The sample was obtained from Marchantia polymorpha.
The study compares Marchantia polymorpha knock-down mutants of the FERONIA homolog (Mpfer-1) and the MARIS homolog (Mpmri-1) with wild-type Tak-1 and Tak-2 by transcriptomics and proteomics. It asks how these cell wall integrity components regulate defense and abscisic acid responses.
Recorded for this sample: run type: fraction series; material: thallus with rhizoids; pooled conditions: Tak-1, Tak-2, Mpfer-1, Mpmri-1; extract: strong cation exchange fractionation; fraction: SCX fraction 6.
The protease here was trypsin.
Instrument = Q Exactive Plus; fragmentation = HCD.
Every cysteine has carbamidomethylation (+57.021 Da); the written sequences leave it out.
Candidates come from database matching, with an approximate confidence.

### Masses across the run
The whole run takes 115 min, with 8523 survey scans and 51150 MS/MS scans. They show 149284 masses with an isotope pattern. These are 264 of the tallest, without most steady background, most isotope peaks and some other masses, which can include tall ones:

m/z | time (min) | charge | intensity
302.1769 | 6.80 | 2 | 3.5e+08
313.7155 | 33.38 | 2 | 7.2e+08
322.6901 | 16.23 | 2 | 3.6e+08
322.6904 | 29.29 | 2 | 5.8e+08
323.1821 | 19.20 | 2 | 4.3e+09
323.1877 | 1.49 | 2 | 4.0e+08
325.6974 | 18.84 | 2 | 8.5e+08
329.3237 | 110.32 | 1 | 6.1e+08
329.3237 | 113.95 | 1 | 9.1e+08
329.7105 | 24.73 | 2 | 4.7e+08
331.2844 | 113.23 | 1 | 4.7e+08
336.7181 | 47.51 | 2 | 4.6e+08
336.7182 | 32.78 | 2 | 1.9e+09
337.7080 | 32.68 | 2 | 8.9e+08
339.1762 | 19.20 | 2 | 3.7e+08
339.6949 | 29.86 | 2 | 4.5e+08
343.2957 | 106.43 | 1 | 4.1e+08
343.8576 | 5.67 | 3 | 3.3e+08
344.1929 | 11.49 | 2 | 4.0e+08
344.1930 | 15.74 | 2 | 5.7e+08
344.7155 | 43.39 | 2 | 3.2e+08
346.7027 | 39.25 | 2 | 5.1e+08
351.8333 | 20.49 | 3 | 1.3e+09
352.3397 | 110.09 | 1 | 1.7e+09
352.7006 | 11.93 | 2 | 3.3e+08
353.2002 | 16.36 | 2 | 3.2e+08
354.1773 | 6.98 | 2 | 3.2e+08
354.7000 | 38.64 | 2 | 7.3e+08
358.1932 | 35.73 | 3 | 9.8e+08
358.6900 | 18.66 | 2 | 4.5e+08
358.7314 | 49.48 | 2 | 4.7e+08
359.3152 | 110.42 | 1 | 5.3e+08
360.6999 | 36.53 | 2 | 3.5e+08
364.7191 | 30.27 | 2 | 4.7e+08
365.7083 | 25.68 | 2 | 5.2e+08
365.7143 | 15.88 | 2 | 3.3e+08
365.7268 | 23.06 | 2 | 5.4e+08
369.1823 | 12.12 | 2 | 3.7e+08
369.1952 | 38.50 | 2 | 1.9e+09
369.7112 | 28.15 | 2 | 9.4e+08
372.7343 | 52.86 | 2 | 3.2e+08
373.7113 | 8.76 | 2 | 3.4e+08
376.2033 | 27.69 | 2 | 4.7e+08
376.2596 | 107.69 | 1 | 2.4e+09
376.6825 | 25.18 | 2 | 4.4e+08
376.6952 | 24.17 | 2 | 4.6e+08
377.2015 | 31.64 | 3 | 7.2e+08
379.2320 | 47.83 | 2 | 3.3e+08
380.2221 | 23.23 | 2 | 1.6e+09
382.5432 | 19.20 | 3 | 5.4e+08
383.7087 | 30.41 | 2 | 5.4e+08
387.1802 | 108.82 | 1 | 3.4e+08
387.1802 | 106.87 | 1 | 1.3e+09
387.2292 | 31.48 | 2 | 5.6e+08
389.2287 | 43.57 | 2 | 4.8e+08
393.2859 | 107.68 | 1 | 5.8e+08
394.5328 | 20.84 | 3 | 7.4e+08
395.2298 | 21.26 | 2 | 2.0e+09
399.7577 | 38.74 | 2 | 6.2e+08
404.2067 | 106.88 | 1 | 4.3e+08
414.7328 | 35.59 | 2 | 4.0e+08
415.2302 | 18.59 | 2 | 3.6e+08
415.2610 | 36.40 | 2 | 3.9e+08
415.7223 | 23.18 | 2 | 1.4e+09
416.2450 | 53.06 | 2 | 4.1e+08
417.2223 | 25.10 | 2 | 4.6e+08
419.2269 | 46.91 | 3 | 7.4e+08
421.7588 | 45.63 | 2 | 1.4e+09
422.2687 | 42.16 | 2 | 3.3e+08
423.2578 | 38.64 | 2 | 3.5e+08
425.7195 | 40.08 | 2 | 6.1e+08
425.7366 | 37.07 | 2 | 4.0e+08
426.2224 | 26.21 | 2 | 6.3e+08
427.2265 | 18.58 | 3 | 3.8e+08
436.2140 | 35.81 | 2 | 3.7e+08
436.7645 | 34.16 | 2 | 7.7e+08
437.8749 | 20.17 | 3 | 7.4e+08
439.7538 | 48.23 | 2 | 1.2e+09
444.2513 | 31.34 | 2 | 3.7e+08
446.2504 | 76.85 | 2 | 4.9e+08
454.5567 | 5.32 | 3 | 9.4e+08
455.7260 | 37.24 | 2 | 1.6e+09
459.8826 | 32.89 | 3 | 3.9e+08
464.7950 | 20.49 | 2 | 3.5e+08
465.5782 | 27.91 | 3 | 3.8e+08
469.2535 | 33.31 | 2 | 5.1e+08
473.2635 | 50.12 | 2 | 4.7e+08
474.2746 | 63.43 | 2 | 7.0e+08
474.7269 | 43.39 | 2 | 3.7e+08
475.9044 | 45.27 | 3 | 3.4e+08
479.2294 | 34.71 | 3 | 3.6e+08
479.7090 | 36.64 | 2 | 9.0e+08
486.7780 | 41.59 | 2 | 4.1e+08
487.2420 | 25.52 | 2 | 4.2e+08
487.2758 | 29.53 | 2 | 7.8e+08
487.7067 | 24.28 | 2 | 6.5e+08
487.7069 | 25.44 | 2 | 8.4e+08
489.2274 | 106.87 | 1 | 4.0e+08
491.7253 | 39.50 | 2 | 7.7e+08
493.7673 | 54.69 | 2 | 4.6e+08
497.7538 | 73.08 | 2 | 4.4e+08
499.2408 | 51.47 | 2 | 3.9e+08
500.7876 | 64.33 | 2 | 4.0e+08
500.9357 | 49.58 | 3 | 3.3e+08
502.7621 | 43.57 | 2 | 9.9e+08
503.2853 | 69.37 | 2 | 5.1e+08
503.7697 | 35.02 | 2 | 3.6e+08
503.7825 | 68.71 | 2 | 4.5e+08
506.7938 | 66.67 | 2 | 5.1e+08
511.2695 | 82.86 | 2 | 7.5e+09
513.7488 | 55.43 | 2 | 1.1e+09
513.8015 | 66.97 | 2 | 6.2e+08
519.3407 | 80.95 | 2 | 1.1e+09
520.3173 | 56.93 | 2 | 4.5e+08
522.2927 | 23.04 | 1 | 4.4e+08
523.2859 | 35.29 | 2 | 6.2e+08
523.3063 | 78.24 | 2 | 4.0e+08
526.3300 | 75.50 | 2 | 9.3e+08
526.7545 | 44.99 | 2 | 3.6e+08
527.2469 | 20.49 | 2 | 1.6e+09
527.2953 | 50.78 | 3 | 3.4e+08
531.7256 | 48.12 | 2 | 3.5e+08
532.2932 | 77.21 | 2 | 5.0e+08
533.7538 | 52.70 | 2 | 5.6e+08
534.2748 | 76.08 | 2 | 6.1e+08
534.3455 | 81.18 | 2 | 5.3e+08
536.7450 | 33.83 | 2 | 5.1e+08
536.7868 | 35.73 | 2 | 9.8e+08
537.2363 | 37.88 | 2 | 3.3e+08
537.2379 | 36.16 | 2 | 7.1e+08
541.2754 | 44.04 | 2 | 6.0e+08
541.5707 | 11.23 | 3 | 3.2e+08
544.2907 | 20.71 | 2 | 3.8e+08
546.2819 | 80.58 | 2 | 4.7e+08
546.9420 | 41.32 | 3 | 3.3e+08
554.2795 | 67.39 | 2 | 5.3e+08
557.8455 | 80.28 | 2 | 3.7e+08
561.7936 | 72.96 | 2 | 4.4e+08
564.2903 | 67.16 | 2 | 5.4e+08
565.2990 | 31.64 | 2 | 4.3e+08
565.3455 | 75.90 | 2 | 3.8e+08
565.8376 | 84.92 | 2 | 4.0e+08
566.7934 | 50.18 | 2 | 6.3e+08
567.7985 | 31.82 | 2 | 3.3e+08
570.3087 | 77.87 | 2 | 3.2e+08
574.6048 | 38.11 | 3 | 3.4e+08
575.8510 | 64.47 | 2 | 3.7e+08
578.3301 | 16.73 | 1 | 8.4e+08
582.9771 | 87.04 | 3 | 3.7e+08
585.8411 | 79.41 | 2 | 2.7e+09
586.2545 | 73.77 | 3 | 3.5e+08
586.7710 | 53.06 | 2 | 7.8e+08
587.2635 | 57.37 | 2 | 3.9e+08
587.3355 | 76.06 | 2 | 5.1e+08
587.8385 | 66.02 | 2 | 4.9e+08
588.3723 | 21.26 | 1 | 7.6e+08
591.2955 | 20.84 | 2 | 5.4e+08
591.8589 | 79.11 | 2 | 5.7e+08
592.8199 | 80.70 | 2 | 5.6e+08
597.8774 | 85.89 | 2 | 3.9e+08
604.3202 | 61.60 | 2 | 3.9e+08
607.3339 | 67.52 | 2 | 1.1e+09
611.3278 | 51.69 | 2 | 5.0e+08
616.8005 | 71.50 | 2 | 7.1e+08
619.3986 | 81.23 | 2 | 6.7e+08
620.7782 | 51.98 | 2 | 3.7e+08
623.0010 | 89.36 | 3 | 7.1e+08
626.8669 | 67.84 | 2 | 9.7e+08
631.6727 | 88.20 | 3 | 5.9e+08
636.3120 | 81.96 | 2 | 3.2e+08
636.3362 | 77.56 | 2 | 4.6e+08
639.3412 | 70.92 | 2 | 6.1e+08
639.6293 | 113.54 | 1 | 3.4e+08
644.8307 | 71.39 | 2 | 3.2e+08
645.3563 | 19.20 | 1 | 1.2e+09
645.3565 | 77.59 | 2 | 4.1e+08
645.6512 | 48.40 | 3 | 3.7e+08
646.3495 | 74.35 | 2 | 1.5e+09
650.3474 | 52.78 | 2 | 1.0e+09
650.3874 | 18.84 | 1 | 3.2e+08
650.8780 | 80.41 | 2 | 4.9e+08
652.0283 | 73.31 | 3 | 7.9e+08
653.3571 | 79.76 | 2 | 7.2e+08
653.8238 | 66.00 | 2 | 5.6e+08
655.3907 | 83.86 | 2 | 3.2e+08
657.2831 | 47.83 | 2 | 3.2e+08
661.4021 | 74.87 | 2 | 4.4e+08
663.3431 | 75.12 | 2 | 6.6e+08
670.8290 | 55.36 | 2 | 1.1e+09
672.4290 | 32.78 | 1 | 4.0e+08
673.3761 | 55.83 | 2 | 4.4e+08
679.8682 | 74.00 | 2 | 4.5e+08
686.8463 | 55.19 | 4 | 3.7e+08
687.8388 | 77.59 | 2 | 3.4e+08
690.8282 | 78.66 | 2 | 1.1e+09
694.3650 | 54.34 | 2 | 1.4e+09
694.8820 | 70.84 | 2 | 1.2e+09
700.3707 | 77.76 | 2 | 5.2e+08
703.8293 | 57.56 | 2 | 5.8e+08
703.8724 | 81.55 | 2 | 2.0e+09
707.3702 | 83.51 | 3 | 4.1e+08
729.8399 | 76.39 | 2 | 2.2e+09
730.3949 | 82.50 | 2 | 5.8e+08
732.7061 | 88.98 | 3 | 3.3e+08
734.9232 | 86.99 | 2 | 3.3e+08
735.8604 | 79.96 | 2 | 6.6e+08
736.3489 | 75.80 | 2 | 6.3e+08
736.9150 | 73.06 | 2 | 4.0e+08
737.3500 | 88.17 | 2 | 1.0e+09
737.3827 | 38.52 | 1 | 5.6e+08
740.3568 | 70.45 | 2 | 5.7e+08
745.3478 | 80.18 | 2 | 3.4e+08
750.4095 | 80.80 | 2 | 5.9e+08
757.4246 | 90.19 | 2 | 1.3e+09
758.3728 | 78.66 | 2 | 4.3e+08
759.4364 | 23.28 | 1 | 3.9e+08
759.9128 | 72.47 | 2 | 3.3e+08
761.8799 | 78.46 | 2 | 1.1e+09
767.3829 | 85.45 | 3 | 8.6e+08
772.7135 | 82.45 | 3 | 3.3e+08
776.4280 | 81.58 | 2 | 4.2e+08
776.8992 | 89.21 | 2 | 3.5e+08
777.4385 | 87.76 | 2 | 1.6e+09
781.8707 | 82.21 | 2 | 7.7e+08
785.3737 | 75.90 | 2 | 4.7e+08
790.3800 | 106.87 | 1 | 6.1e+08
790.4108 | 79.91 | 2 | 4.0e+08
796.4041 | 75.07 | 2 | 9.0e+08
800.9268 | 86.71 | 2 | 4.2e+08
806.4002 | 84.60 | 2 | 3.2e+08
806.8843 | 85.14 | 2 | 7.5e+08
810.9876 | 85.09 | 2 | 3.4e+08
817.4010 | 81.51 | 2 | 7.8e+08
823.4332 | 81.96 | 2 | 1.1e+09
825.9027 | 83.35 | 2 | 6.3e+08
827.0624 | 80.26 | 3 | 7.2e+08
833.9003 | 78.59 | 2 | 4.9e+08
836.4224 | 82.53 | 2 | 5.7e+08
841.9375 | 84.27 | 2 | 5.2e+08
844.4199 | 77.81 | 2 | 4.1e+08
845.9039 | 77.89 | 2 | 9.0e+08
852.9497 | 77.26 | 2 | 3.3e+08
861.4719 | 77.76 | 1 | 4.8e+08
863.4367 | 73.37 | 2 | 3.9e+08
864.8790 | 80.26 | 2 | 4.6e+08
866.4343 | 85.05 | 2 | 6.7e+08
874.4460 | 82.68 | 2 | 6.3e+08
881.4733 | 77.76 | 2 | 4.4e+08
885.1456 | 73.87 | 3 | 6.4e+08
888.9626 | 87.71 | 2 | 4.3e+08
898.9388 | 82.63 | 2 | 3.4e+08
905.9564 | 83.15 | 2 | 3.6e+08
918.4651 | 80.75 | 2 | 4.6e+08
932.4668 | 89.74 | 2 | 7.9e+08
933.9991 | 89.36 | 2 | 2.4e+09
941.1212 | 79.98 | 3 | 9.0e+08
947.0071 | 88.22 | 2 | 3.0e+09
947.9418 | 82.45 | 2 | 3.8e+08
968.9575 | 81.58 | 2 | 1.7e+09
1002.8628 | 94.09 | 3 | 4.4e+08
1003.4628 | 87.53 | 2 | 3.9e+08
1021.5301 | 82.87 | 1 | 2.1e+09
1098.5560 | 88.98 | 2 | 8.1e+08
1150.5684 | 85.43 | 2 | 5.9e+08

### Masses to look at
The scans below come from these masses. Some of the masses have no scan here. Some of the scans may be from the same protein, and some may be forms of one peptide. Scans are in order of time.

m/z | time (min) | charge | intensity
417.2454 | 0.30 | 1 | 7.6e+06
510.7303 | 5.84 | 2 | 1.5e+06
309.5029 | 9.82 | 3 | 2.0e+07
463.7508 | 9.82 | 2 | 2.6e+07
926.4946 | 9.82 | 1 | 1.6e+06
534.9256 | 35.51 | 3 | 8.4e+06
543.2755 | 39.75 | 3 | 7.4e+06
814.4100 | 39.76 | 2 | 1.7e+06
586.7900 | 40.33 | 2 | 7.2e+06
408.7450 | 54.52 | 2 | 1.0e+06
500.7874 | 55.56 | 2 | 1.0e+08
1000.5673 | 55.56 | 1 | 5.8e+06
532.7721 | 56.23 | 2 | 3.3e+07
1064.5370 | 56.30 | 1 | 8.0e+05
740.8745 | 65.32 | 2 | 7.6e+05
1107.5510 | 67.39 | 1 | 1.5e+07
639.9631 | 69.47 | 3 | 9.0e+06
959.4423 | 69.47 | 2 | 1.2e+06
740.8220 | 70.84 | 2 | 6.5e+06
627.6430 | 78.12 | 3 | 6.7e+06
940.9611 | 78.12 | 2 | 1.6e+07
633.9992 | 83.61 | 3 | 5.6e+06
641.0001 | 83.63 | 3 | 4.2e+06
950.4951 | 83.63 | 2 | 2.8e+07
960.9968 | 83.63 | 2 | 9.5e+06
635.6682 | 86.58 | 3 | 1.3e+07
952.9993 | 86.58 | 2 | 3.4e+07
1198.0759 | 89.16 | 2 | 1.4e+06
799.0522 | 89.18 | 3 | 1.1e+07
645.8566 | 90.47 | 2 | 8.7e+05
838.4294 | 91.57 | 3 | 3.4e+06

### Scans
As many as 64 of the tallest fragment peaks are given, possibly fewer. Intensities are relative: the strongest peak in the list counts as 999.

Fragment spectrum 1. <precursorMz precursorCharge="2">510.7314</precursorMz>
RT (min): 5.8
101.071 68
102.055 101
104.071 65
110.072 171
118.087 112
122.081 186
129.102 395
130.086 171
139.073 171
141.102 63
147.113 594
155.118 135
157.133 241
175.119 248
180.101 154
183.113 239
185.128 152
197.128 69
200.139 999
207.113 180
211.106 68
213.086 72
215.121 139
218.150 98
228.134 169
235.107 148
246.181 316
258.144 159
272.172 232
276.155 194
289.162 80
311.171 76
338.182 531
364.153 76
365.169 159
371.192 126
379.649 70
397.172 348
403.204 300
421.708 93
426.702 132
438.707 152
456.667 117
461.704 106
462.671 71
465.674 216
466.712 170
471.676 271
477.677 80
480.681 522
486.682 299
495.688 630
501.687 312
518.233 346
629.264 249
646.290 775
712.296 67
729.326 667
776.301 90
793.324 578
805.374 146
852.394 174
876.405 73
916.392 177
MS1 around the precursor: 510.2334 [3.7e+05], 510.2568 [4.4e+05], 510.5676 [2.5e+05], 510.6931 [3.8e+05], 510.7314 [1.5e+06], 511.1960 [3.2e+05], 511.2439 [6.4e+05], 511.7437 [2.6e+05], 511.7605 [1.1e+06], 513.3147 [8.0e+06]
Candidate: NLM(ox)QDNNR
Match confidence: 99%
Assignments: imm. Q at 101.071 | y1 at 175.119 | a2 at 200.139 | b2-17 at 211.106 | b2 at 228.134 | y2 at 289.162 | b3-64 at 311.171 | y3 at 403.204 | y4 at 518.233 | y5-17 at 629.264 | y5 at 646.290 | y6-64 at 729.326 | y6-17 at 776.301 | y6 at 793.324

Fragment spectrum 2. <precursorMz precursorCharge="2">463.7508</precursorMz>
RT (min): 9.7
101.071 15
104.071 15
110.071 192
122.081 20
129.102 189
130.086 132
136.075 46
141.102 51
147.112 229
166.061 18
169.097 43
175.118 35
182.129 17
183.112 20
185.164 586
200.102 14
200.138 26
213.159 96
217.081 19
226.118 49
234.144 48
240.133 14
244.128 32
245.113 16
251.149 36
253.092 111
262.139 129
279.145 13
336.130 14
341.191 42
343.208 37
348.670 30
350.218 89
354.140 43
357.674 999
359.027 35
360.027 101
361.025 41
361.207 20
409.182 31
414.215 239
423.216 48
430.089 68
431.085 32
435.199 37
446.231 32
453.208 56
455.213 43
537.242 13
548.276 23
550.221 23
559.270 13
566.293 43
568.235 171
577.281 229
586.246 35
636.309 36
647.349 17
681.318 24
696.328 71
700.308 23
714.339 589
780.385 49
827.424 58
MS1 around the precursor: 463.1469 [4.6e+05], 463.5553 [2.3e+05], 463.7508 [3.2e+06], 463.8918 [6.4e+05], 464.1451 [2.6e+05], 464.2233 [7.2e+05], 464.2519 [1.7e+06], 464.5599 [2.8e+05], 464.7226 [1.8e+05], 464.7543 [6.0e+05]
Candidate: VIHDTVDK
Match confidence: 99%
Assignments: imm. H at 110.071 | y1-18 at 129.102 | y1-17 at 130.086 | y1 at 147.112 | a2 at 185.164 | b2 at 213.159 | int DT at 217.081 | y2-18 at 244.128 | y2-17 at 245.113 | int IH at 251.149 | int HD at 253.092 | y2 at 262.139 | int HDT-18 at 336.130 | y6-18^2+ at 348.670 | b3 at 350.218 | int HDT at 354.140 | y6^2+ at 357.674 | y3 at 361.207 | y7^2+ at 414.215 | int HDTV at 453.208 | b5-18 at 548.276 | y5-18 at 559.270 | b5 at 566.293 | y5 at 577.281 | b6-18 at 647.349 | y6-18 at 696.328 | y6 at 714.339 | b7 at 780.385 | y7 at 827.424

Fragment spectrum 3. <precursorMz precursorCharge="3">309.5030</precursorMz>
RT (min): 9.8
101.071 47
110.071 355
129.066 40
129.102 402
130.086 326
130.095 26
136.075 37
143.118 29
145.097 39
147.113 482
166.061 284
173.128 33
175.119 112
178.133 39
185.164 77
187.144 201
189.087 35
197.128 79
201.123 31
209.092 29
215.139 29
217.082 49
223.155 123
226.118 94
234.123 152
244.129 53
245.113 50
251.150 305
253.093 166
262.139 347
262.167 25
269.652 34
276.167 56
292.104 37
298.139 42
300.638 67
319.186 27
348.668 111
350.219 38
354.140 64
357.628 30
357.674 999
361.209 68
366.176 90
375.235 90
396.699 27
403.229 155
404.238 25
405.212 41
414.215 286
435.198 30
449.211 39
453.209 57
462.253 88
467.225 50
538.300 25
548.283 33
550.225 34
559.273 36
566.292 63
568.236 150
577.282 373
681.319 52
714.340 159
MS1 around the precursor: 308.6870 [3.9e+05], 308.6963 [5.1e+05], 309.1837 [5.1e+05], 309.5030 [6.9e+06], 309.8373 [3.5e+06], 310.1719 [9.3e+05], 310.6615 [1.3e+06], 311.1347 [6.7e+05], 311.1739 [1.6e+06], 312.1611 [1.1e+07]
Same neutral mass as scan 2, at another charge and at about the same time. Shared peaks include scan 2's b5, y1, y2, y3, y5, y6, y6^2+ and y7^2+.
Candidate: VIHDTVDK
Match confidence: 99%
Assignments: imm. H at 110.071 | y1-18 at 129.102 | y1-17 at 130.086 | y1 at 147.113 | int TV-28 at 173.128 | a2 at 185.164 | int DT-28 at 189.087 | int TV at 201.123 | int DT at 217.082 | int IH-28 at 223.155 | y2-18 at 244.129 | y2-17 at 245.113 | int IH at 251.150 | int HD at 253.093 | y2 at 262.139 | y6-18^2+ at 348.668 | b3 at 350.219 | int HDT at 354.140 | y6^2+ at 357.674 | y3 at 361.209 | int IHD at 366.176 | y7-18^2+ at 405.212 | y7^2+ at 414.215 | int HDTV at 453.209 | y4 at 462.253 | int IHDT at 467.225 | a5 at 538.300 | b5-18 at 548.283 | y5-18 at 559.273 | b5 at 566.292 | y5 at 577.282 | y6 at 714.340

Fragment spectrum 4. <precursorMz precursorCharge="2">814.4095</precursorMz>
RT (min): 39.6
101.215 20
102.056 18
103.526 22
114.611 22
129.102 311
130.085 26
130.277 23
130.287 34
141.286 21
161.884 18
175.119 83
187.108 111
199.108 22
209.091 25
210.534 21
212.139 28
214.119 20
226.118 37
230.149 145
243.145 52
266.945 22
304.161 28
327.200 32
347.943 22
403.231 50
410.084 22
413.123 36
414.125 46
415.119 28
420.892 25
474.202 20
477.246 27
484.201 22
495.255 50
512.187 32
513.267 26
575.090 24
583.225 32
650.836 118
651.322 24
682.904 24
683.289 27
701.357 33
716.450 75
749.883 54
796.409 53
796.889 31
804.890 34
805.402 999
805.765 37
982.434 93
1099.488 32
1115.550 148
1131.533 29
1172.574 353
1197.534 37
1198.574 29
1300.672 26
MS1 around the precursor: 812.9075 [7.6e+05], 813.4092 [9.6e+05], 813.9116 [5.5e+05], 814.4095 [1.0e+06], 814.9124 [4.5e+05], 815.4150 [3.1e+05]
Candidate: EPTKGPECNVIVER
Match confidence: 99%
Assignments: a1 at 102.056 | y1 at 175.119 | a2 at 199.108 | b2-18 at 209.091 | int TK-18 at 212.139 | int NV at 214.119 | int TK at 230.149 | y2 at 304.161 | int PTK at 327.200 | y3 at 403.231 | b5-18 at 495.255 | b5 at 513.267 | y11^2+ at 650.836 | y12^2+ at 701.357 | y13^2+ at 749.883 | prec-18^2+ at 805.402 | y9 at 1115.550 | y10 at 1172.574 | y11 at 1300.672

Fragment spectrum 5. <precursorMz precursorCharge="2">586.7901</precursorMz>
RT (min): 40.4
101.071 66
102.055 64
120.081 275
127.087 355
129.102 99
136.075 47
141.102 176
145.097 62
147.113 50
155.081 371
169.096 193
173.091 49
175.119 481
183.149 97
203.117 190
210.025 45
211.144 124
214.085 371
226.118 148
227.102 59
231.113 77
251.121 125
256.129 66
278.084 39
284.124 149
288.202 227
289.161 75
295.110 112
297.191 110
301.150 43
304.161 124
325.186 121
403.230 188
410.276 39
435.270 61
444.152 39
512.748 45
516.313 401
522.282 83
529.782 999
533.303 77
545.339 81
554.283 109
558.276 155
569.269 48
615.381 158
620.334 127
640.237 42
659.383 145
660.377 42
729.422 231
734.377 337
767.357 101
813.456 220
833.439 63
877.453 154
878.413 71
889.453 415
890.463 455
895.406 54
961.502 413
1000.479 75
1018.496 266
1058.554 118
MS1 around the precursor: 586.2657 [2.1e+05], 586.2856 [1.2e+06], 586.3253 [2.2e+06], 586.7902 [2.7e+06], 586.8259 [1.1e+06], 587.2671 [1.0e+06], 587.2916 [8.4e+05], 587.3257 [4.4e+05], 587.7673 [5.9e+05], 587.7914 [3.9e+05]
Compared with scan 4, the neutral mass is about 455.24 Da lighter. Recurring here: scan 4's y1, y2 and y3.
Candidate: GPECNVIVER
Match confidence: 99%
Assignments: imm. E at 102.055 | a2 at 127.087 | b2 at 155.081 | y1 at 175.119 | a3 at 256.129 | b3 at 284.124 | y2 at 304.161 | y3 at 403.230 | b4 at 444.152 | y4 at 516.313 | y9^2+ at 558.276 | y5 at 615.381 | b6-17 at 640.237 | y6 at 729.422 | y7 at 889.453 | y8-18 at 1000.479 | y8 at 1018.496
Apparently also in the isolation window: IPAGVNSGSTLR (2+), giving b2 at 211.144 | y2 at 288.202 | y5 at 533.303 | y6 at 620.334 | y7 at 734.377 | y9 at 890.463 | y10 at 961.502 | y11 at 1058.554

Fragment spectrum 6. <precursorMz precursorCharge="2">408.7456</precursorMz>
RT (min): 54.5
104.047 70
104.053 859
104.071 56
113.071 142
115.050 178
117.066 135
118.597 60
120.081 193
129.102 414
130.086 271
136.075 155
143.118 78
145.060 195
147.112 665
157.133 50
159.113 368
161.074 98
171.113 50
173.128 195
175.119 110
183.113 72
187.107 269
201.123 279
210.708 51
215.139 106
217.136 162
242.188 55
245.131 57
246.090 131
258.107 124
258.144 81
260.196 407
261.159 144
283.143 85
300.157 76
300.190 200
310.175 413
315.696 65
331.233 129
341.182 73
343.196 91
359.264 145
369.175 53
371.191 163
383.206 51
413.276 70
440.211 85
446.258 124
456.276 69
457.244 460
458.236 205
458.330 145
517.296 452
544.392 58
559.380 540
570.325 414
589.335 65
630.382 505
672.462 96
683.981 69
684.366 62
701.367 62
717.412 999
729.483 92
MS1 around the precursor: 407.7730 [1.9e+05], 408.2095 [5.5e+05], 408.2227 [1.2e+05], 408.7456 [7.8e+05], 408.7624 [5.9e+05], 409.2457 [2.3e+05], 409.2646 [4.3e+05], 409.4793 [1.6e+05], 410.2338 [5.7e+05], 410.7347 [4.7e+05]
Candidate: no confident match
A peptide near this m/z would explain some peaks: SGITVVLK (2+), giving b2 at 145.060 | y1 at 147.112 | b3 at 258.144 | y2 at 260.196 | y3 at 359.264 | y4 at 458.330 | y5 at 559.380 | y6 at 672.462 | y7 at 729.483

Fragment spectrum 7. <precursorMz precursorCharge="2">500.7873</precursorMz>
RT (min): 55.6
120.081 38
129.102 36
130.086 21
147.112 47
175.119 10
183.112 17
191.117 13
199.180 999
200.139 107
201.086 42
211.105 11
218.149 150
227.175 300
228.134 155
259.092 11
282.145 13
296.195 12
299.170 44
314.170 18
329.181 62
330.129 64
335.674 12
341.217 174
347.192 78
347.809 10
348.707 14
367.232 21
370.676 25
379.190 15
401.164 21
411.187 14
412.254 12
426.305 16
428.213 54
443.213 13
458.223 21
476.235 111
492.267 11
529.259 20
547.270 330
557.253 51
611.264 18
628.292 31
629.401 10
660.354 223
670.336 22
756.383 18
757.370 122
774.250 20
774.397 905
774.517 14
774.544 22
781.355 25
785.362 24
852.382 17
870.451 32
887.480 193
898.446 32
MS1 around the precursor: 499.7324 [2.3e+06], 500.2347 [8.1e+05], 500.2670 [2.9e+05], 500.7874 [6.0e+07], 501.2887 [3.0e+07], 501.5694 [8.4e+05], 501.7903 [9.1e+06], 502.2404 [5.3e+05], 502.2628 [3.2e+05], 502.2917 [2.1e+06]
Candidate: LLNLAEEAK
Match confidence: 99%
Assignments: y1-18 at 129.102 | y1-17 at 130.086 | y1 at 147.112 | a2 at 199.180 | y2-18 at 200.139 | int AE at 201.086 | y2 at 218.149 | b2 at 227.175 | int LN at 228.134 | int EE at 259.092 | int NLA at 299.170 | int LAE at 314.170 | y3-18 at 329.181 | int AEE at 330.129 | b3 at 341.217 | y3 at 347.192 | y7-17^2+ at 379.190 | int AEEA at 401.164 | int LNLA at 412.254 | int NLAE at 428.213 | int LAEE at 443.213 | y4-18 at 458.223 | y4 at 476.235 | y5-18 at 529.259 | y5 at 547.270 | y6 at 660.354 | y7-18 at 756.383 | y7-17 at 757.370 | y7 at 774.397 | y8-17 at 870.451 | y8 at 887.480

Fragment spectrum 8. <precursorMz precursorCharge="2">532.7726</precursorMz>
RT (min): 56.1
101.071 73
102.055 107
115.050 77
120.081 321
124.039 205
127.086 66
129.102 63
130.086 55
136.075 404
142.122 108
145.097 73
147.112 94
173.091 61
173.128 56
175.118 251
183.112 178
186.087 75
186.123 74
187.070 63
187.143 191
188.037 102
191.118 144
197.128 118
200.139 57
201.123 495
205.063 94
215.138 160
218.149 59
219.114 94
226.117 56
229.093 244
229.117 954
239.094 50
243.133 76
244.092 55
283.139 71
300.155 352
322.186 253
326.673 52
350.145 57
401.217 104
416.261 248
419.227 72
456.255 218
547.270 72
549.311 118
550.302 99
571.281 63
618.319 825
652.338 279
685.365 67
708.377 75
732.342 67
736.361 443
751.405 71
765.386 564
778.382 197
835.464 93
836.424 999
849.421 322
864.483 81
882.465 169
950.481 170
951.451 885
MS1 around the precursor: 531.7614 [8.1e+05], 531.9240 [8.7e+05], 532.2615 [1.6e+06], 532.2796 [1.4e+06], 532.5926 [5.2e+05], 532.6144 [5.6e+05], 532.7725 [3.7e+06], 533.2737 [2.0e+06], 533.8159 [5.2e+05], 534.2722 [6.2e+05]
Candidate: IDAFSDQIR
Match confidence: 99%
Assignments: imm. Q at 101.071 | imm. F at 120.081 | y1 at 175.118 | int DA at 187.070 | int AF-28 at 191.118 | a2 at 201.123 | int AF at 219.114 | b2 at 229.117 | int DQ at 244.092 | b3 at 300.155 | y3 at 416.261 | y5 at 618.319 | y6 at 765.386 | y7 at 836.424 | y8 at 951.451

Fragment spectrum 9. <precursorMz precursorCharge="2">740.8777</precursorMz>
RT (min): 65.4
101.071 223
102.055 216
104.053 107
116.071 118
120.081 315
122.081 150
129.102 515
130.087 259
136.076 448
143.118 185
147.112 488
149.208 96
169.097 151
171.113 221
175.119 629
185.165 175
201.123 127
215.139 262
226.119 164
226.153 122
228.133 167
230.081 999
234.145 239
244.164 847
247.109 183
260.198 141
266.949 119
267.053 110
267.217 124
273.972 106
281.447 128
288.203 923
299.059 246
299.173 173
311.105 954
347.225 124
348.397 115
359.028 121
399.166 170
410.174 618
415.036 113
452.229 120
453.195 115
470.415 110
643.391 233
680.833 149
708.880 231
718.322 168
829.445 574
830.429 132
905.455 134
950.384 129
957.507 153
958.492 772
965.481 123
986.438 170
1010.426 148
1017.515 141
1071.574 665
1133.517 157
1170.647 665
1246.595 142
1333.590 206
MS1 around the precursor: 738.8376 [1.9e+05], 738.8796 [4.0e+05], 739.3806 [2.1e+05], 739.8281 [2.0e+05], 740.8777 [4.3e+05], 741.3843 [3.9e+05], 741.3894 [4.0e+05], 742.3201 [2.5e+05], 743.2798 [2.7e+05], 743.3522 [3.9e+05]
Candidate: YM(ox)VIQ(deam)GEAGQVIR
Match confidence: 98%
Assignments: imm. Q at 101.071 | imm. E at 102.055 | imm. M at 104.053 | imm. Y at 136.076 | y1 at 175.119 | b2-64 at 247.109 | y2 at 288.203 | b2 at 311.105 | b3 at 410.174 | y6 at 643.391 | prec-64^2+ at 708.880 | y8 at 829.445 | y9 at 958.492 | y10 at 1071.574 | y11 at 1170.647

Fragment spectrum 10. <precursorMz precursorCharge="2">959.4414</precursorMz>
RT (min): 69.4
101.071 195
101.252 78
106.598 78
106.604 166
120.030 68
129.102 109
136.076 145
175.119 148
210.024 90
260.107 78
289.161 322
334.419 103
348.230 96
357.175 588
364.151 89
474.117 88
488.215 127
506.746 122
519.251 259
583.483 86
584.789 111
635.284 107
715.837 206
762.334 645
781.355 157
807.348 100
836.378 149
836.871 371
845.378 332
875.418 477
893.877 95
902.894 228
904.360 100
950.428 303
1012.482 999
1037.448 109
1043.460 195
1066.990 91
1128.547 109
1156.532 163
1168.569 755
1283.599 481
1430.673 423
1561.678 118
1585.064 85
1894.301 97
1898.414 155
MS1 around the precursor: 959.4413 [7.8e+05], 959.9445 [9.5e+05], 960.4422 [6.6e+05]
Candidate: IDQMFDGVHINETENR
Match confidence: 99%
Assignments: imm. Q at 101.071 | y1 at 175.119 | int QM at 260.107 | y2 at 289.161 | b3 at 357.175 | b4 at 488.215 | y8^2+ at 506.746 | y4 at 519.251 | y10^2+ at 584.789 | b5 at 635.284 | y12^2+ at 715.837 | y6 at 762.334 | y13^2+ at 781.355 | b7 at 807.348 | y14-18^2+ at 836.378 | y14-17^2+ at 836.871 | y14^2+ at 845.378 | y7 at 875.418 | y15-18^2+ at 893.877 | y15^2+ at 902.894 | prec-18^2+ at 950.428 | y8 at 1012.482 | b9 at 1043.460 | a10 at 1128.547 | b10 at 1156.532 | y10 at 1168.569 | y11 at 1283.599 | y12 at 1430.673 | y13 at 1561.678

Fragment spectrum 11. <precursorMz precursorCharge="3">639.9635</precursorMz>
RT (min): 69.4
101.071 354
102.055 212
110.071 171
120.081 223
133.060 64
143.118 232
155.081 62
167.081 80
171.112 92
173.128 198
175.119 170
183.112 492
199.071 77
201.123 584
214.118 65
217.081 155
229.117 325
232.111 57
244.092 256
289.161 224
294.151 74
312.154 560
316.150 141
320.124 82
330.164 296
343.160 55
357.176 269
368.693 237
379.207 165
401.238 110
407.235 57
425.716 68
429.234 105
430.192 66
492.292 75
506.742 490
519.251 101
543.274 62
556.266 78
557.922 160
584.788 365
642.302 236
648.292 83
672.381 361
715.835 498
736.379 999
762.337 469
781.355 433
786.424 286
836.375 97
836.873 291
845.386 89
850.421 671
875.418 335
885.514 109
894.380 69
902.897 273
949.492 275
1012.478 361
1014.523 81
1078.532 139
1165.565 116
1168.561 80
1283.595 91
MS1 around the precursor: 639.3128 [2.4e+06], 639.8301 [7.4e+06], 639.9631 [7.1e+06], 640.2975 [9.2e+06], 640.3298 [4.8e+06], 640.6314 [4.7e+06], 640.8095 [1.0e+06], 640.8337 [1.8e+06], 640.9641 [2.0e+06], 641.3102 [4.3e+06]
Same neutral mass as scan 10, in a different charge state and at about the same time. Recurring here: scan 10's y8^2+, y10, y10^2+, y11, y12^2+, y13^2+, y14^2+ and y15^2+.
Candidate: IDQMFDGVHINETENR
Match confidence: 99%
Assignments: imm. Q at 101.071 | imm. E at 102.055 | imm. H at 110.071 | imm. F at 120.081 | y1 at 175.119 | a2 at 201.123 | b2 at 229.117 | int DQ at 244.092 | y2 at 289.161 | int FDG at 320.124 | b3 at 357.176 | y8^2+ at 506.742 | y4 at 519.251 | y10^2+ at 584.788 | y11^2+ at 642.302 | y5 at 648.292 | y12^2+ at 715.835 | y6 at 762.337 | y13^2+ at 781.355 | y14-18^2+ at 836.375 | y14-17^2+ at 836.873 | y14^2+ at 845.386 | y7 at 875.418 | y15-17^2+ at 894.380 | y15^2+ at 902.897 | y8 at 1012.478 | y10 at 1168.561 | y11 at 1283.595
Apparently also in the isolation window: LSEVNPM(ox)LGFR (2+), giving b3 at 330.164 | y3 at 379.207 | b4 at 429.234 | y4 at 492.292 | b5 at 543.274 | y6 at 736.379 | y7 at 850.421 | y8 at 949.492 | y9 at 1078.532 | y10 at 1165.565

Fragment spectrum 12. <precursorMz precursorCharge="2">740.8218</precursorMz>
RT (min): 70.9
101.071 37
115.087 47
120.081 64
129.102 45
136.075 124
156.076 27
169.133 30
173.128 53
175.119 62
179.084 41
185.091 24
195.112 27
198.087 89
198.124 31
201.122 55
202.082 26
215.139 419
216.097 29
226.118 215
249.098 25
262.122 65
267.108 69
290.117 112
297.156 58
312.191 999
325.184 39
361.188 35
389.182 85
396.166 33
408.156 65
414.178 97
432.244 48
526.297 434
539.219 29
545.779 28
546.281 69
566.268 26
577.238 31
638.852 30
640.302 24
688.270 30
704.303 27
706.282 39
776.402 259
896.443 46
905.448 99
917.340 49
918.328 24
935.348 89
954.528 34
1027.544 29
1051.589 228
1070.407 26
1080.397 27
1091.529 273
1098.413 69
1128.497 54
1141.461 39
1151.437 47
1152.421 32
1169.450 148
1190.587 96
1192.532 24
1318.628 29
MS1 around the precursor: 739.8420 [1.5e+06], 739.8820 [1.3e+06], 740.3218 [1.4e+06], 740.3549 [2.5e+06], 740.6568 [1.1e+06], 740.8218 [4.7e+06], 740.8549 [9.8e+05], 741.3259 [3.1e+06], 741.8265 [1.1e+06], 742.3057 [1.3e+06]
Candidate: EHFYENDYAPPV
Match confidence: 99%
Assignments: imm. F at 120.081 | imm. Y at 136.075 | int PP at 195.112 | y2 at 215.139 | b2-18 at 249.098 | b2 at 267.108 | y3 at 312.191 | b3-18 at 396.166 | b3 at 414.178 | b4 at 577.238 | b5-18 at 688.270 | b5 at 706.282 | b7-18 at 917.340 | b7-17 at 918.328 | b7 at 935.348 | b8-18 at 1080.397 | b8 at 1098.413 | a9 at 1141.461 | b9-18 at 1151.437 | b9-17 at 1152.421 | b9 at 1169.450

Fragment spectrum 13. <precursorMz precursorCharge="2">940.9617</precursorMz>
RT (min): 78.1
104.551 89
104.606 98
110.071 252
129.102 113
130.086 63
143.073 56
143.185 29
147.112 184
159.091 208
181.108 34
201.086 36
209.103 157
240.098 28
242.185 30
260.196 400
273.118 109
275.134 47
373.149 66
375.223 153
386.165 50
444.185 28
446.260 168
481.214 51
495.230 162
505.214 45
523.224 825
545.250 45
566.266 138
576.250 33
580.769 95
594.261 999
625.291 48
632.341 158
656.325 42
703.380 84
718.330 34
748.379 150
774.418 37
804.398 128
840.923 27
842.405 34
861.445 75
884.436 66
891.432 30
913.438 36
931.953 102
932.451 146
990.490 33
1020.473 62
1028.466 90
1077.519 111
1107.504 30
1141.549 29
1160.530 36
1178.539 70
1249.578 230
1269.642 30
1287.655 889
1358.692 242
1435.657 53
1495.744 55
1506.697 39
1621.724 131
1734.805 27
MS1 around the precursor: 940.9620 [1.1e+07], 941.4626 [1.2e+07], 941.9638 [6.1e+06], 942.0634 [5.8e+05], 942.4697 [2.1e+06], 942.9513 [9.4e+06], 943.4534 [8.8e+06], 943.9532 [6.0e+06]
Candidate: (ac)-ASGQHAPISESAAWADLK
Match confidence: 99%
Assignments: imm. H at 110.071 | y1-18 at 129.102 | y1-17 at 130.086 | y1 at 147.112 | imm. W at 159.091 | int HA-28 at 181.108 | b2 at 201.086 | int HA at 209.103 | b3-18 at 240.098 | y2-18 at 242.185 | y2 at 260.196 | int SGQ at 273.118 | int WAD at 373.149 | y3 at 375.223 | b4 at 386.165 | int AWAD at 444.185 | y4 at 446.260 | a5 at 495.230 | b5-18 at 505.214 | b5 at 523.224 | b11-18^2+ at 545.250 | a6 at 566.266 | b6-18 at 576.250 | b12-18^2+ at 580.769 | b6 at 594.261 | b13^2+ at 625.291 | y5 at 632.341 | y6 at 703.380 | b14^2+ at 718.330 | y14^2+ at 748.379 | y7 at 774.418 | b8 at 804.398 | y16^2+ at 840.923 | y8 at 861.445 | y17^2+ at 884.436 | b9 at 891.432 | prec-18^2+ at 931.953 | prec-17^2+ at 932.451 | y9 at 990.490 | b10 at 1020.473 | y10 at 1077.519 | b11 at 1107.504 | b12-18 at 1160.530 | b12 at 1178.539 | b13 at 1249.578 | y12-18 at 1269.642 | y12 at 1287.655 | y13 at 1358.692 | b14 at 1435.657 | y14 at 1495.744 | b15 at 1506.697 | b16 at 1621.724 | b17 at 1734.805

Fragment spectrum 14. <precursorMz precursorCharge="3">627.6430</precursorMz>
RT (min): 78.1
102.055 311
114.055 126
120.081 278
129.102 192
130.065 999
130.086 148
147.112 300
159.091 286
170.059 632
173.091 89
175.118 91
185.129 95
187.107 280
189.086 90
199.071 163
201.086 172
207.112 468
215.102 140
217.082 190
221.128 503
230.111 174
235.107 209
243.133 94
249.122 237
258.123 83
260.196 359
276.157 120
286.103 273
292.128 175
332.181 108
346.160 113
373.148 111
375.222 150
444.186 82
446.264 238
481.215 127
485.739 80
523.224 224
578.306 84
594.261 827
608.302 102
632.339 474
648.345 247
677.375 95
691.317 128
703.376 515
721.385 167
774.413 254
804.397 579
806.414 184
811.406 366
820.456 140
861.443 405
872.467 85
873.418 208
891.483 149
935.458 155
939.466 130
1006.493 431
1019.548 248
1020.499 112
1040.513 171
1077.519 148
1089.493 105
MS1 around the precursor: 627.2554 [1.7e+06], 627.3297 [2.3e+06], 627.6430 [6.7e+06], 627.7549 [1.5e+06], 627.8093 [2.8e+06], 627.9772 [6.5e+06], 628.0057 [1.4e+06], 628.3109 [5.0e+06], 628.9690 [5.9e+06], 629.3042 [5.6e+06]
The same neutral mass as scan 13, in a different charge state and at about the same time. Shared peaks include scan 13's y2, y3, y4, y5, y6, y7, y8 and y10.
Candidate: (ac)-ASGQHAPISESAAWADLK
Match confidence: 99%
Assignments: imm. E at 102.055 | b1 at 114.055 | y1-18 at 129.102 | y1-17 at 130.086 | y1 at 147.112 | imm. W at 159.091 | a2 at 173.091 | int SE-28 at 189.086 | int SE-18 at 199.071 | b2 at 201.086 | int SE at 217.082 | a3 at 230.111 | int AW at 258.123 | y2 at 260.196 | b7^2+ at 346.160 | int WAD at 373.148 | y3 at 375.222 | int AWAD at 444.186 | y4 at 446.264 | b5 at 523.224 | b6 at 594.261 | y5 at 632.339 | b7 at 691.317 | y6 at 703.376 | y7 at 774.413 | b8 at 804.397 | y8 at 861.443 | b9-18 at 873.418 | y10 at 1077.519 | b11-18 at 1089.493

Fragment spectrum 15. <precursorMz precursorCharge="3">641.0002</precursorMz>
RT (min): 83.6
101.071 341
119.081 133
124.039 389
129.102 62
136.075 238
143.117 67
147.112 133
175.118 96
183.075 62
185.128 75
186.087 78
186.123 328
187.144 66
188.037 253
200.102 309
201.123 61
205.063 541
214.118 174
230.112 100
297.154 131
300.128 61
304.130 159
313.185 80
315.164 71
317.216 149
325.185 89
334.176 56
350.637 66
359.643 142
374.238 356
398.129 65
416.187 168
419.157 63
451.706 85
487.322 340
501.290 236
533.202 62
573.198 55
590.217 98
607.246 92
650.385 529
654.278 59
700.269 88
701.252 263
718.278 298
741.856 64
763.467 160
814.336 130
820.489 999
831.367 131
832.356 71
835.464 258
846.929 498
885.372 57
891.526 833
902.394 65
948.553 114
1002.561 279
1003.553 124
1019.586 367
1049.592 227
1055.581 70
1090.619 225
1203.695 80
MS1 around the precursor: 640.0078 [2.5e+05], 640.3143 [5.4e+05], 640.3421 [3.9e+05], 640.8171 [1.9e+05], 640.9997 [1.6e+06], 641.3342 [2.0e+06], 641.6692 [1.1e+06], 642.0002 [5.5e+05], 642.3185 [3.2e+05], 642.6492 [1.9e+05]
Candidate: GM(ox)VDNGQLAQAGLYLGGLK
Match confidence: 99%
Assignments: imm. Q at 101.071 | y1-18 at 129.102 | imm. Y at 136.075 | y1 at 147.112 | int LA at 185.128 | int GQ at 186.087 | int AQ at 200.102 | b2 at 205.063 | int NGQ at 300.128 | b3 at 304.130 | int QLA at 313.185 | y3 at 317.216 | int GLY at 334.176 | y4 at 374.238 | b4 at 419.157 | y5 at 487.322 | b5 at 533.202 | b6-17 at 573.198 | b6 at 590.217 | y6 at 650.385 | b7-64 at 654.278 | b7-18 at 700.269 | b7-17 at 701.252 | b7 at 718.278 | y7 at 763.467 | b8-17 at 814.336 | y8 at 820.489 | b8 at 831.367 | b9-17 at 885.372 | y9 at 891.526 | b9 at 902.394 | y10-17 at 1002.561 | y10 at 1019.586 | y11 at 1090.619 | y12 at 1203.695

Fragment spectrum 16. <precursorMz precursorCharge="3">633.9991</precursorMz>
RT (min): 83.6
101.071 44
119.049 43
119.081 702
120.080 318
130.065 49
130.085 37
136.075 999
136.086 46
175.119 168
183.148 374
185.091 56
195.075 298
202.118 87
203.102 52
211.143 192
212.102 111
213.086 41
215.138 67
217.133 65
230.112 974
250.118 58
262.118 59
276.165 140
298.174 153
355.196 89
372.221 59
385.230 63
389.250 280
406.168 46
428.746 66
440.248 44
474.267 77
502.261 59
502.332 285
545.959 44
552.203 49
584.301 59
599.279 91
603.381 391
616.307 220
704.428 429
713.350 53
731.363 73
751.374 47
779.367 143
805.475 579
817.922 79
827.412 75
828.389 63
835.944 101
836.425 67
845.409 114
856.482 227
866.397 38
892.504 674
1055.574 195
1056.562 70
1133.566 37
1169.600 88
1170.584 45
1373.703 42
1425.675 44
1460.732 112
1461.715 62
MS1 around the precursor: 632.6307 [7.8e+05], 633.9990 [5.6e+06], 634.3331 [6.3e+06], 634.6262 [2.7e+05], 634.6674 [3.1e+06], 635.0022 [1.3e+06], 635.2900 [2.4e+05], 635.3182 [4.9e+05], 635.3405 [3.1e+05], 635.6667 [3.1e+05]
Candidate: TQPLSGFNYSTTTLLTR
Match confidence: 99%
Assignments: imm. Q at 101.071 | imm. F at 120.080 | imm. Y at 136.075 | y1 at 175.119 | int PL-28 at 183.148 | int TT-18 at 185.091 | a2 at 202.118 | int TT at 203.102 | int PL at 211.143 | b2-18 at 212.102 | b2-17 at 213.086 | int TL at 215.138 | b2 at 230.112 | int FN at 262.118 | y2 at 276.165 | int PLS at 298.174 | int PLSG at 355.196 | y3-17 at 372.221 | y3 at 389.250 | int SGFN at 406.168 | b4 at 440.248 | int PLSGF at 502.261 | y4 at 502.332 | b6 at 584.301 | y5 at 603.381 | int PLSGFN at 616.307 | y6 at 704.428 | b7-18 at 713.350 | b7 at 731.363 | y7 at 805.475 | b8-17 at 828.389 | y15^2+ at 835.944 | b8 at 845.409 | y8 at 892.504 | y9 at 1055.574 | y10 at 1169.600 | y12 at 1373.703 | y13 at 1460.732

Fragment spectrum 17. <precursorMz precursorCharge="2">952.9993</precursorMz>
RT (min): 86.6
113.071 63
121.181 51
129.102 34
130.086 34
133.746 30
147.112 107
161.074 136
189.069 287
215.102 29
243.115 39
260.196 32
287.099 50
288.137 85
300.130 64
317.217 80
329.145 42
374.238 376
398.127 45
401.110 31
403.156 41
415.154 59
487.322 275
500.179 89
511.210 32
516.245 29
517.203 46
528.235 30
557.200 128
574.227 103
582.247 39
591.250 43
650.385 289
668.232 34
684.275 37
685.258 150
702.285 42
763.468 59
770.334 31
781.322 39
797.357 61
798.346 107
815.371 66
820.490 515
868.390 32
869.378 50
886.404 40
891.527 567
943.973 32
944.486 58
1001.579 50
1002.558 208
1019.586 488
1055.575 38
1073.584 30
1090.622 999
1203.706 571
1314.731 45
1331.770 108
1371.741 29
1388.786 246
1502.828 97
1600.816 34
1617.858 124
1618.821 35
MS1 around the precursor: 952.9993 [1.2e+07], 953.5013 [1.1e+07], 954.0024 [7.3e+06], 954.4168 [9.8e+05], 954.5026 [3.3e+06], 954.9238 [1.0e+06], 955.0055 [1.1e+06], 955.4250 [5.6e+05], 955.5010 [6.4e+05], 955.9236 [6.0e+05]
Relative to scan 15, this peptide measures about 15.99 Da lighter. Shared peaks include scan 15's y5, y6, y7, y8, y9, y10, y11 and y12. Moved by the same mass: that scan's b2 to 189.069, b3 to 288.137, b5 to 517.203, b6 to 574.227, b7 to 702.285.
Candidate: GMVDNGQLAQAGLYLGGLK
Match confidence: 99%
Assignments: y1-18 at 129.102 | y1-17 at 130.086 | y1 at 147.112 | a2 at 161.074 | b2 at 189.069 | int VD at 215.102 | y2 at 260.196 | int DNG at 287.099 | b3 at 288.137 | int NGQ at 300.130 | y3 at 317.217 | int VDN at 329.145 | y4 at 374.238 | int DNGQ at 415.154 | y5 at 487.322 | b5-17 at 500.179 | b5 at 517.203 | b6-17 at 557.200 | b6 at 574.227 | y6 at 650.385 | b7-18 at 684.275 | b7-17 at 685.258 | b7 at 702.285 | y7 at 763.468 | b8-18 at 797.357 | b8-17 at 798.346 | b8 at 815.371 | y8 at 820.490 | b9-18 at 868.390 | b9-17 at 869.378 | b9 at 886.404 | y9 at 891.527 | prec-17^2+ at 944.486 | y10-17 at 1002.558 | y10 at 1019.586 | y11 at 1090.622 | y12 at 1203.706 | y13-17 at 1314.731 | y13 at 1331.770 | y14 at 1388.786 | y15 at 1502.828 | y16-17 at 1600.816 | y16 at 1617.858

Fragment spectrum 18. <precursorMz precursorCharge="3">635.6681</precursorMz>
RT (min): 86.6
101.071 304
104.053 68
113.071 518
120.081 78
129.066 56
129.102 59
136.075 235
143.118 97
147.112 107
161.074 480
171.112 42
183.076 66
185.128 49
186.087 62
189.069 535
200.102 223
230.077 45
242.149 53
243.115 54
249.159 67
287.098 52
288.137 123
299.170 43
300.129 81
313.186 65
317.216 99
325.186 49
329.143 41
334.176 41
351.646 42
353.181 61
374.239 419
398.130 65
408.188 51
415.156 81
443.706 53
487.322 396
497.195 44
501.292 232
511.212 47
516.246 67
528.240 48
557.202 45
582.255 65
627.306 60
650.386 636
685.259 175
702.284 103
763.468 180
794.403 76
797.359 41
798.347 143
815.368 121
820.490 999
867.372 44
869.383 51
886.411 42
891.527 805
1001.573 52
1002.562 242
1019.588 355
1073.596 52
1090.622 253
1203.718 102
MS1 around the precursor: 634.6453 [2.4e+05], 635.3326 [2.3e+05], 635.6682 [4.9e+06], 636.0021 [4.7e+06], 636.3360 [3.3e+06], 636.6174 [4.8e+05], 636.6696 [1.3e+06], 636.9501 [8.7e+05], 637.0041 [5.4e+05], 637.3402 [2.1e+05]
The same neutral mass as scan 17, at another charge and at about the same time. Recurring here: that scan's y4, y5, y6, y7, y8, y9, y10 and y11.
Candidate: GMVDNGQLAQAGLYLGGLK
Match confidence: 99%
Assignments: imm. Q at 101.071 | imm. M at 104.053 | int AG at 129.066 | y1-18 at 129.102 | imm. Y at 136.075 | int GL-28 at 143.118 | y1 at 147.112 | a2 at 161.074 | int GL at 171.112 | int LA at 185.128 | int GQ at 186.087 | b2 at 189.069 | int AQ at 200.102 | int DN at 230.077 | int QL at 242.149 | int DNG at 287.098 | b3 at 288.137 | int GQL at 299.170 | int NGQ at 300.129 | int QLA at 313.186 | y3 at 317.216 | int VDN at 329.143 | int GLY at 334.176 | y4 at 374.239 | int DNGQ at 415.156 | y5 at 487.322 | b6-17 at 557.202 | y6 at 650.386 | b7-17 at 685.259 | b7 at 702.284 | y7 at 763.468 | b8-18 at 797.359 | b8-17 at 798.347 | b8 at 815.368 | y8 at 820.490 | b9-17 at 869.383 | b9 at 886.411 | y9 at 891.527 | y10-17 at 1002.562 | y10 at 1019.588 | y11-17 at 1073.596 | y11 at 1090.622

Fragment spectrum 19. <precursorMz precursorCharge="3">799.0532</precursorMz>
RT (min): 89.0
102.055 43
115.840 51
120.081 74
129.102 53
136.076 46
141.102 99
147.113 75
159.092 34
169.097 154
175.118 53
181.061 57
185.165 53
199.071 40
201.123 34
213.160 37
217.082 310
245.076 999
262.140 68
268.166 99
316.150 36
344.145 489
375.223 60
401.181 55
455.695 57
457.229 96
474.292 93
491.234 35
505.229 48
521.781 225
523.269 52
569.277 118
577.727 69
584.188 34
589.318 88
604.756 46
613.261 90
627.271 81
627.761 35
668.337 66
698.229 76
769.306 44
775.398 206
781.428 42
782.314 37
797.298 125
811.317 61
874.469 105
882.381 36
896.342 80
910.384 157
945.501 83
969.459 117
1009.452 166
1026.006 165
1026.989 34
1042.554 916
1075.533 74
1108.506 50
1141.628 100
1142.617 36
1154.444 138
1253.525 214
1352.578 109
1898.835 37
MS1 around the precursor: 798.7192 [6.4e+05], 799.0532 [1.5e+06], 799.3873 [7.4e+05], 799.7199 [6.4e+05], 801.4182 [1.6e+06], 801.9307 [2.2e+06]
Candidate: DEVINCDGHNVVPAVWDVLDK picked at isotope +1
Match confidence: 99%
Assignments: imm. E at 102.055 | y1-18 at 129.102 | int PA-28 at 141.102 | y1 at 147.113 | imm. W at 159.092 | int PA at 169.097 | int VI-28 at 185.165 | int VI at 213.160 | a2 at 217.082 | b2 at 245.076 | y2 at 262.140 | int VPA at 268.166 | a3 at 316.150 | b3 at 344.145 | y3 at 375.223 | int VWD at 401.181 | b4 at 457.229 | y4 at 474.292 | y9^2+ at 521.781 | b10^2+ at 577.727 | y5 at 589.318 | b11^2+ at 627.271 | int PAVWDV at 668.337 | y6 at 775.398 | y7 at 874.469 | y8 at 945.501 | y17^2+ at 969.459 | y18^2+ at 1026.006 | y9 at 1042.554 | y19^2+ at 1075.533 | y10 at 1141.628 | b10 at 1154.444 | b11 at 1253.525 | b12 at 1352.578

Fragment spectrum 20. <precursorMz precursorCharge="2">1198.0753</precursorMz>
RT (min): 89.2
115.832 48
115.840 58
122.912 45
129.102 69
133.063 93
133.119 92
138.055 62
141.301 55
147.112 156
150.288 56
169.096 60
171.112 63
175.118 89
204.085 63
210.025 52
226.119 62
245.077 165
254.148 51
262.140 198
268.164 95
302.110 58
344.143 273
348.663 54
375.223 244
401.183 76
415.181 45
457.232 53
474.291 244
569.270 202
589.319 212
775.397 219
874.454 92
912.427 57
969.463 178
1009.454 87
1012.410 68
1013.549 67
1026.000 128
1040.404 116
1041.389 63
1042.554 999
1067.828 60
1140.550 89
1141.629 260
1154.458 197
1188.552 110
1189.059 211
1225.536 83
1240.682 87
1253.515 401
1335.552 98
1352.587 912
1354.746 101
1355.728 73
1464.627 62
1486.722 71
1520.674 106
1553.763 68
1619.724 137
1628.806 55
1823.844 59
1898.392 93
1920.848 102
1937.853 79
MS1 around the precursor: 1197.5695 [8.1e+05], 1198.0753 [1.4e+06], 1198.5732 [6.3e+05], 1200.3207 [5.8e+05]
Candidate: DEVINCDGHNVVPAVWDVLDK picked at isotope +1
Match confidence: 99%
Assignments: y1-18 at 129.102 | y1 at 147.112 | int PA at 169.096 | int AV at 171.112 | b2 at 245.077 | y2 at 262.140 | int VPA at 268.164 | int WD at 302.110 | b3 at 344.143 | y3 at 375.223 | int VWD at 401.183 | b4 at 457.232 | y4 at 474.291 | int PAVWD at 569.270 | y5 at 589.319 | y6 at 775.397 | y7 at 874.454 | y16^2+ at 912.427 | y17^2+ at 969.463 | a9 at 1012.410 | y18^2+ at 1026.000 | b9 at 1040.404 | y9 at 1042.554 | y10 at 1141.629 | b10 at 1154.458 | prec-18^2+ at 1188.552 | prec-17^2+ at 1189.059 | y11 at 1240.682 | b11 at 1253.515 | b12-17 at 1335.552 | b12 at 1352.587 | y12 at 1354.746 | b14 at 1520.674 | b15 at 1619.724 | y16 at 1823.844 | b17 at 1920.848

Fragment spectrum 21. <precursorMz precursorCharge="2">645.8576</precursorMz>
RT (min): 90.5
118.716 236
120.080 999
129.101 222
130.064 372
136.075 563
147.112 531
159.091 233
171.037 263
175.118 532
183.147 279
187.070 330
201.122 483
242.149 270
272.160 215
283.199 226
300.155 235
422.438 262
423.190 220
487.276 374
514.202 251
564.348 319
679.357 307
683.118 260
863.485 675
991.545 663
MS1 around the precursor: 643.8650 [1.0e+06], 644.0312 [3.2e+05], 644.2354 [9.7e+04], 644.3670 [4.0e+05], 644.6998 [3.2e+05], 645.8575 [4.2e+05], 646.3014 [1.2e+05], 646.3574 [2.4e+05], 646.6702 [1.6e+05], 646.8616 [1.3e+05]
Candidate: DAIQALDLLYR
Match confidence: 98%
Assignments: imm. Y at 136.075 | y1 at 175.118 | b2 at 187.070 | int IQ at 242.149 | a3 at 272.160 | b3 at 300.155 | y8-18^2+ at 487.276 | y4 at 564.348 | y7 at 863.485 | y8 at 991.545

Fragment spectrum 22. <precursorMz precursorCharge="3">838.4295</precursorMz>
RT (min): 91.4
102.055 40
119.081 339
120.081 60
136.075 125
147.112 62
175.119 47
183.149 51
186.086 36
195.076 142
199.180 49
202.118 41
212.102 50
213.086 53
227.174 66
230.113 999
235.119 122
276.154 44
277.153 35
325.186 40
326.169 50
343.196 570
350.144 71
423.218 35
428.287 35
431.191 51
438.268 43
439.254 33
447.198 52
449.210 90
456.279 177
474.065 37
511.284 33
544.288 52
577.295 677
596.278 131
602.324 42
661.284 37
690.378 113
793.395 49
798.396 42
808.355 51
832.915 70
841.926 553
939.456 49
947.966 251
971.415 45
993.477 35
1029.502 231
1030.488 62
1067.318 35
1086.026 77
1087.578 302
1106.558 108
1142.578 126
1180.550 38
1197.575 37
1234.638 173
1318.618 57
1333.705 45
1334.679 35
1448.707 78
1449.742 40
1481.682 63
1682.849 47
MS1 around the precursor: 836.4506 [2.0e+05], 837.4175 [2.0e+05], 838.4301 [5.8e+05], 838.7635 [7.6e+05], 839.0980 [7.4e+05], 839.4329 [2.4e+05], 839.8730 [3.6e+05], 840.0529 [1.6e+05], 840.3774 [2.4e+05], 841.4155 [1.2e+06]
Candidate: TQLLYPDPHDVFPSNVLPGFEK
Match confidence: 99%
Assignments: imm. E at 102.055 | imm. F at 120.081 | imm. Y at 136.075 | y1 at 147.112 | int LL-28 at 199.180 | a2 at 202.118 | b2-18 at 212.102 | b2-17 at 213.086 | int LL at 227.174 | b2 at 230.113 | int PH at 235.119 | y2 at 276.154 | int LY at 277.153 | b3-18 at 325.186 | b3-17 at 326.169 | b3 at 343.196 | int DPH at 350.144 | y3 at 423.218 | a4 at 428.287 | int PGFE at 431.191 | b4-18 at 438.268 | b4-17 at 439.254 | int PDPH at 447.198 | int PHDV at 449.210 | b4 at 456.279 | int PSNVL at 511.284 | y10^2+ at 544.288 | y5 at 577.295 | int PHDVF at 596.278 | y6 at 690.378 | y14^2+ at 793.395 | y15-18^2+ at 832.915 | y15^2+ at 841.926 | y17-17^2+ at 939.456 | y17^2+ at 947.966 | y18^2+ at 1029.502 | y19^2+ at 1086.026 | y10 at 1087.578 | y20^2+ at 1142.578 | b10 at 1180.550 | y11 at 1234.638 | y12 at 1333.705 | y15 at 1682.849

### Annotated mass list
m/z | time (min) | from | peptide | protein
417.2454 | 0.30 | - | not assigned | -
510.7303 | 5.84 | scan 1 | NLM(ox)QDNNR | Glucose-6-phosphate isomerase (A0A176WKM1)
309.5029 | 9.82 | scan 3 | VIHDTVDK | Glucose-6-phosphate isomerase (A0A176WKM1)
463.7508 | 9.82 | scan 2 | VIHDTVDK | Glucose-6-phosphate isomerase (A0A176WKM1)
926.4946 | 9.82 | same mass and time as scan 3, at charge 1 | VIHDTVDK | Glucose-6-phosphate isomerase (A0A176WKM1)
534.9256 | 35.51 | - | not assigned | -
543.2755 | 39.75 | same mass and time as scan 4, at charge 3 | EPTKGPECNVIVER | Profilin (A0A2R6XIL1)
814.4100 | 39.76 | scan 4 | EPTKGPECNVIVER | Profilin (A0A2R6XIL1)
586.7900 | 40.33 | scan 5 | GPECNVIVER | Profilin (A0A2R6XIL1)
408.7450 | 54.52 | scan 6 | not assigned | -
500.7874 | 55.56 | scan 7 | LLNLAEEAK | Glucose-6-phosphate isomerase (A0A176WKM1)
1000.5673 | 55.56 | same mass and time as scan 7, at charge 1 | LLNLAEEAK | Glucose-6-phosphate isomerase (A0A176WKM1)
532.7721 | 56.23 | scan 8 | IDAFSDQIR | Glucose-6-phosphate isomerase (A0A176WKM1)
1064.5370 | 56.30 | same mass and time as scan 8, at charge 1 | IDAFSDQIR | Glucose-6-phosphate isomerase (A0A176WKM1)
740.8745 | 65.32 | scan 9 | YM(ox)VIQ(deam)GEAGQVIR | Profilin (A0A2R6XIL1)
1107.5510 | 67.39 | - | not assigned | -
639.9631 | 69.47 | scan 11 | IDQMFDGVHINETENR | Glucose-6-phosphate isomerase (A0A176WKM1)
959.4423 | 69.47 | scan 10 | IDQMFDGVHINETENR | Glucose-6-phosphate isomerase (A0A176WKM1)
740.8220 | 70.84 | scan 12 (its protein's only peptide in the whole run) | EHFYENDYAPPV | Inosine triphosphate pyrophosphatase (A0A2R6XAI5) (rests on one peptide)
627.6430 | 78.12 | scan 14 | (ac)-ASGQHAPISESAAWADLK | Glucose-6-phosphate isomerase (A0A176WKM1)
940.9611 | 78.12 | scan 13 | (ac)-ASGQHAPISESAAWADLK | Glucose-6-phosphate isomerase (A0A176WKM1)
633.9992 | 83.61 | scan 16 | TQPLSGFNYSTTTLLTR | Glucose-6-phosphate isomerase (A0A176WKM1)
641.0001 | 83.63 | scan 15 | GM(ox)VDNGQLAQAGLYLGGLK | Profilin (A0A2R6XIL1)
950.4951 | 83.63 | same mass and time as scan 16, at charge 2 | TQPLSGFNYSTTTLLTR | Glucose-6-phosphate isomerase (A0A176WKM1)
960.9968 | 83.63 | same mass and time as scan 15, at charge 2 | GM(ox)VDNGQLAQAGLYLGGLK | Profilin (A0A2R6XIL1)
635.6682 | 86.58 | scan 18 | GMVDNGQLAQAGLYLGGLK | Profilin (A0A2R6XIL1)
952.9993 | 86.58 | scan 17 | GMVDNGQLAQAGLYLGGLK | Profilin (A0A2R6XIL1)
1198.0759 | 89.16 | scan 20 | DEVINCDGHNVVPAVWDVLDK picked at isotope +1 | Glucose-6-phosphate isomerase (A0A176WKM1)
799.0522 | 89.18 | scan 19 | DEVINCDGHNVVPAVWDVLDK picked at isotope +1 | Glucose-6-phosphate isomerase (A0A176WKM1)
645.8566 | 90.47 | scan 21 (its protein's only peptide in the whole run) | DAIQALDLLYR | Protein PALE CRESS, chloroplastic (A0A176W804) (rests on one peptide)
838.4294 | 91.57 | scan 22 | TQLLYPDPHDVFPSNVLPGFEK | Glucose-6-phosphate isomerase (A0A176WKM1)

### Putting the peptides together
- Scans 1, 2, 3, 7, 8, 10, 11, 13, 14, 16, 19, 20 and 22: 9 peptides of Glucose-6-phosphate isomerase (AXG93_4893s1020, A0A176WKM1). These scans cover residues 77-94, 107-114, 134-150, 155-170, 182-211, 610-626 and 632-653 of its 653 residues.
- Scans 4, 5, 9, 15, 17 and 18: 4 peptides of Profilin (MARPO_0013s0121, A0A2R6XIL1). These scans cover residues 54-85 and 109-122 of its 132 residues.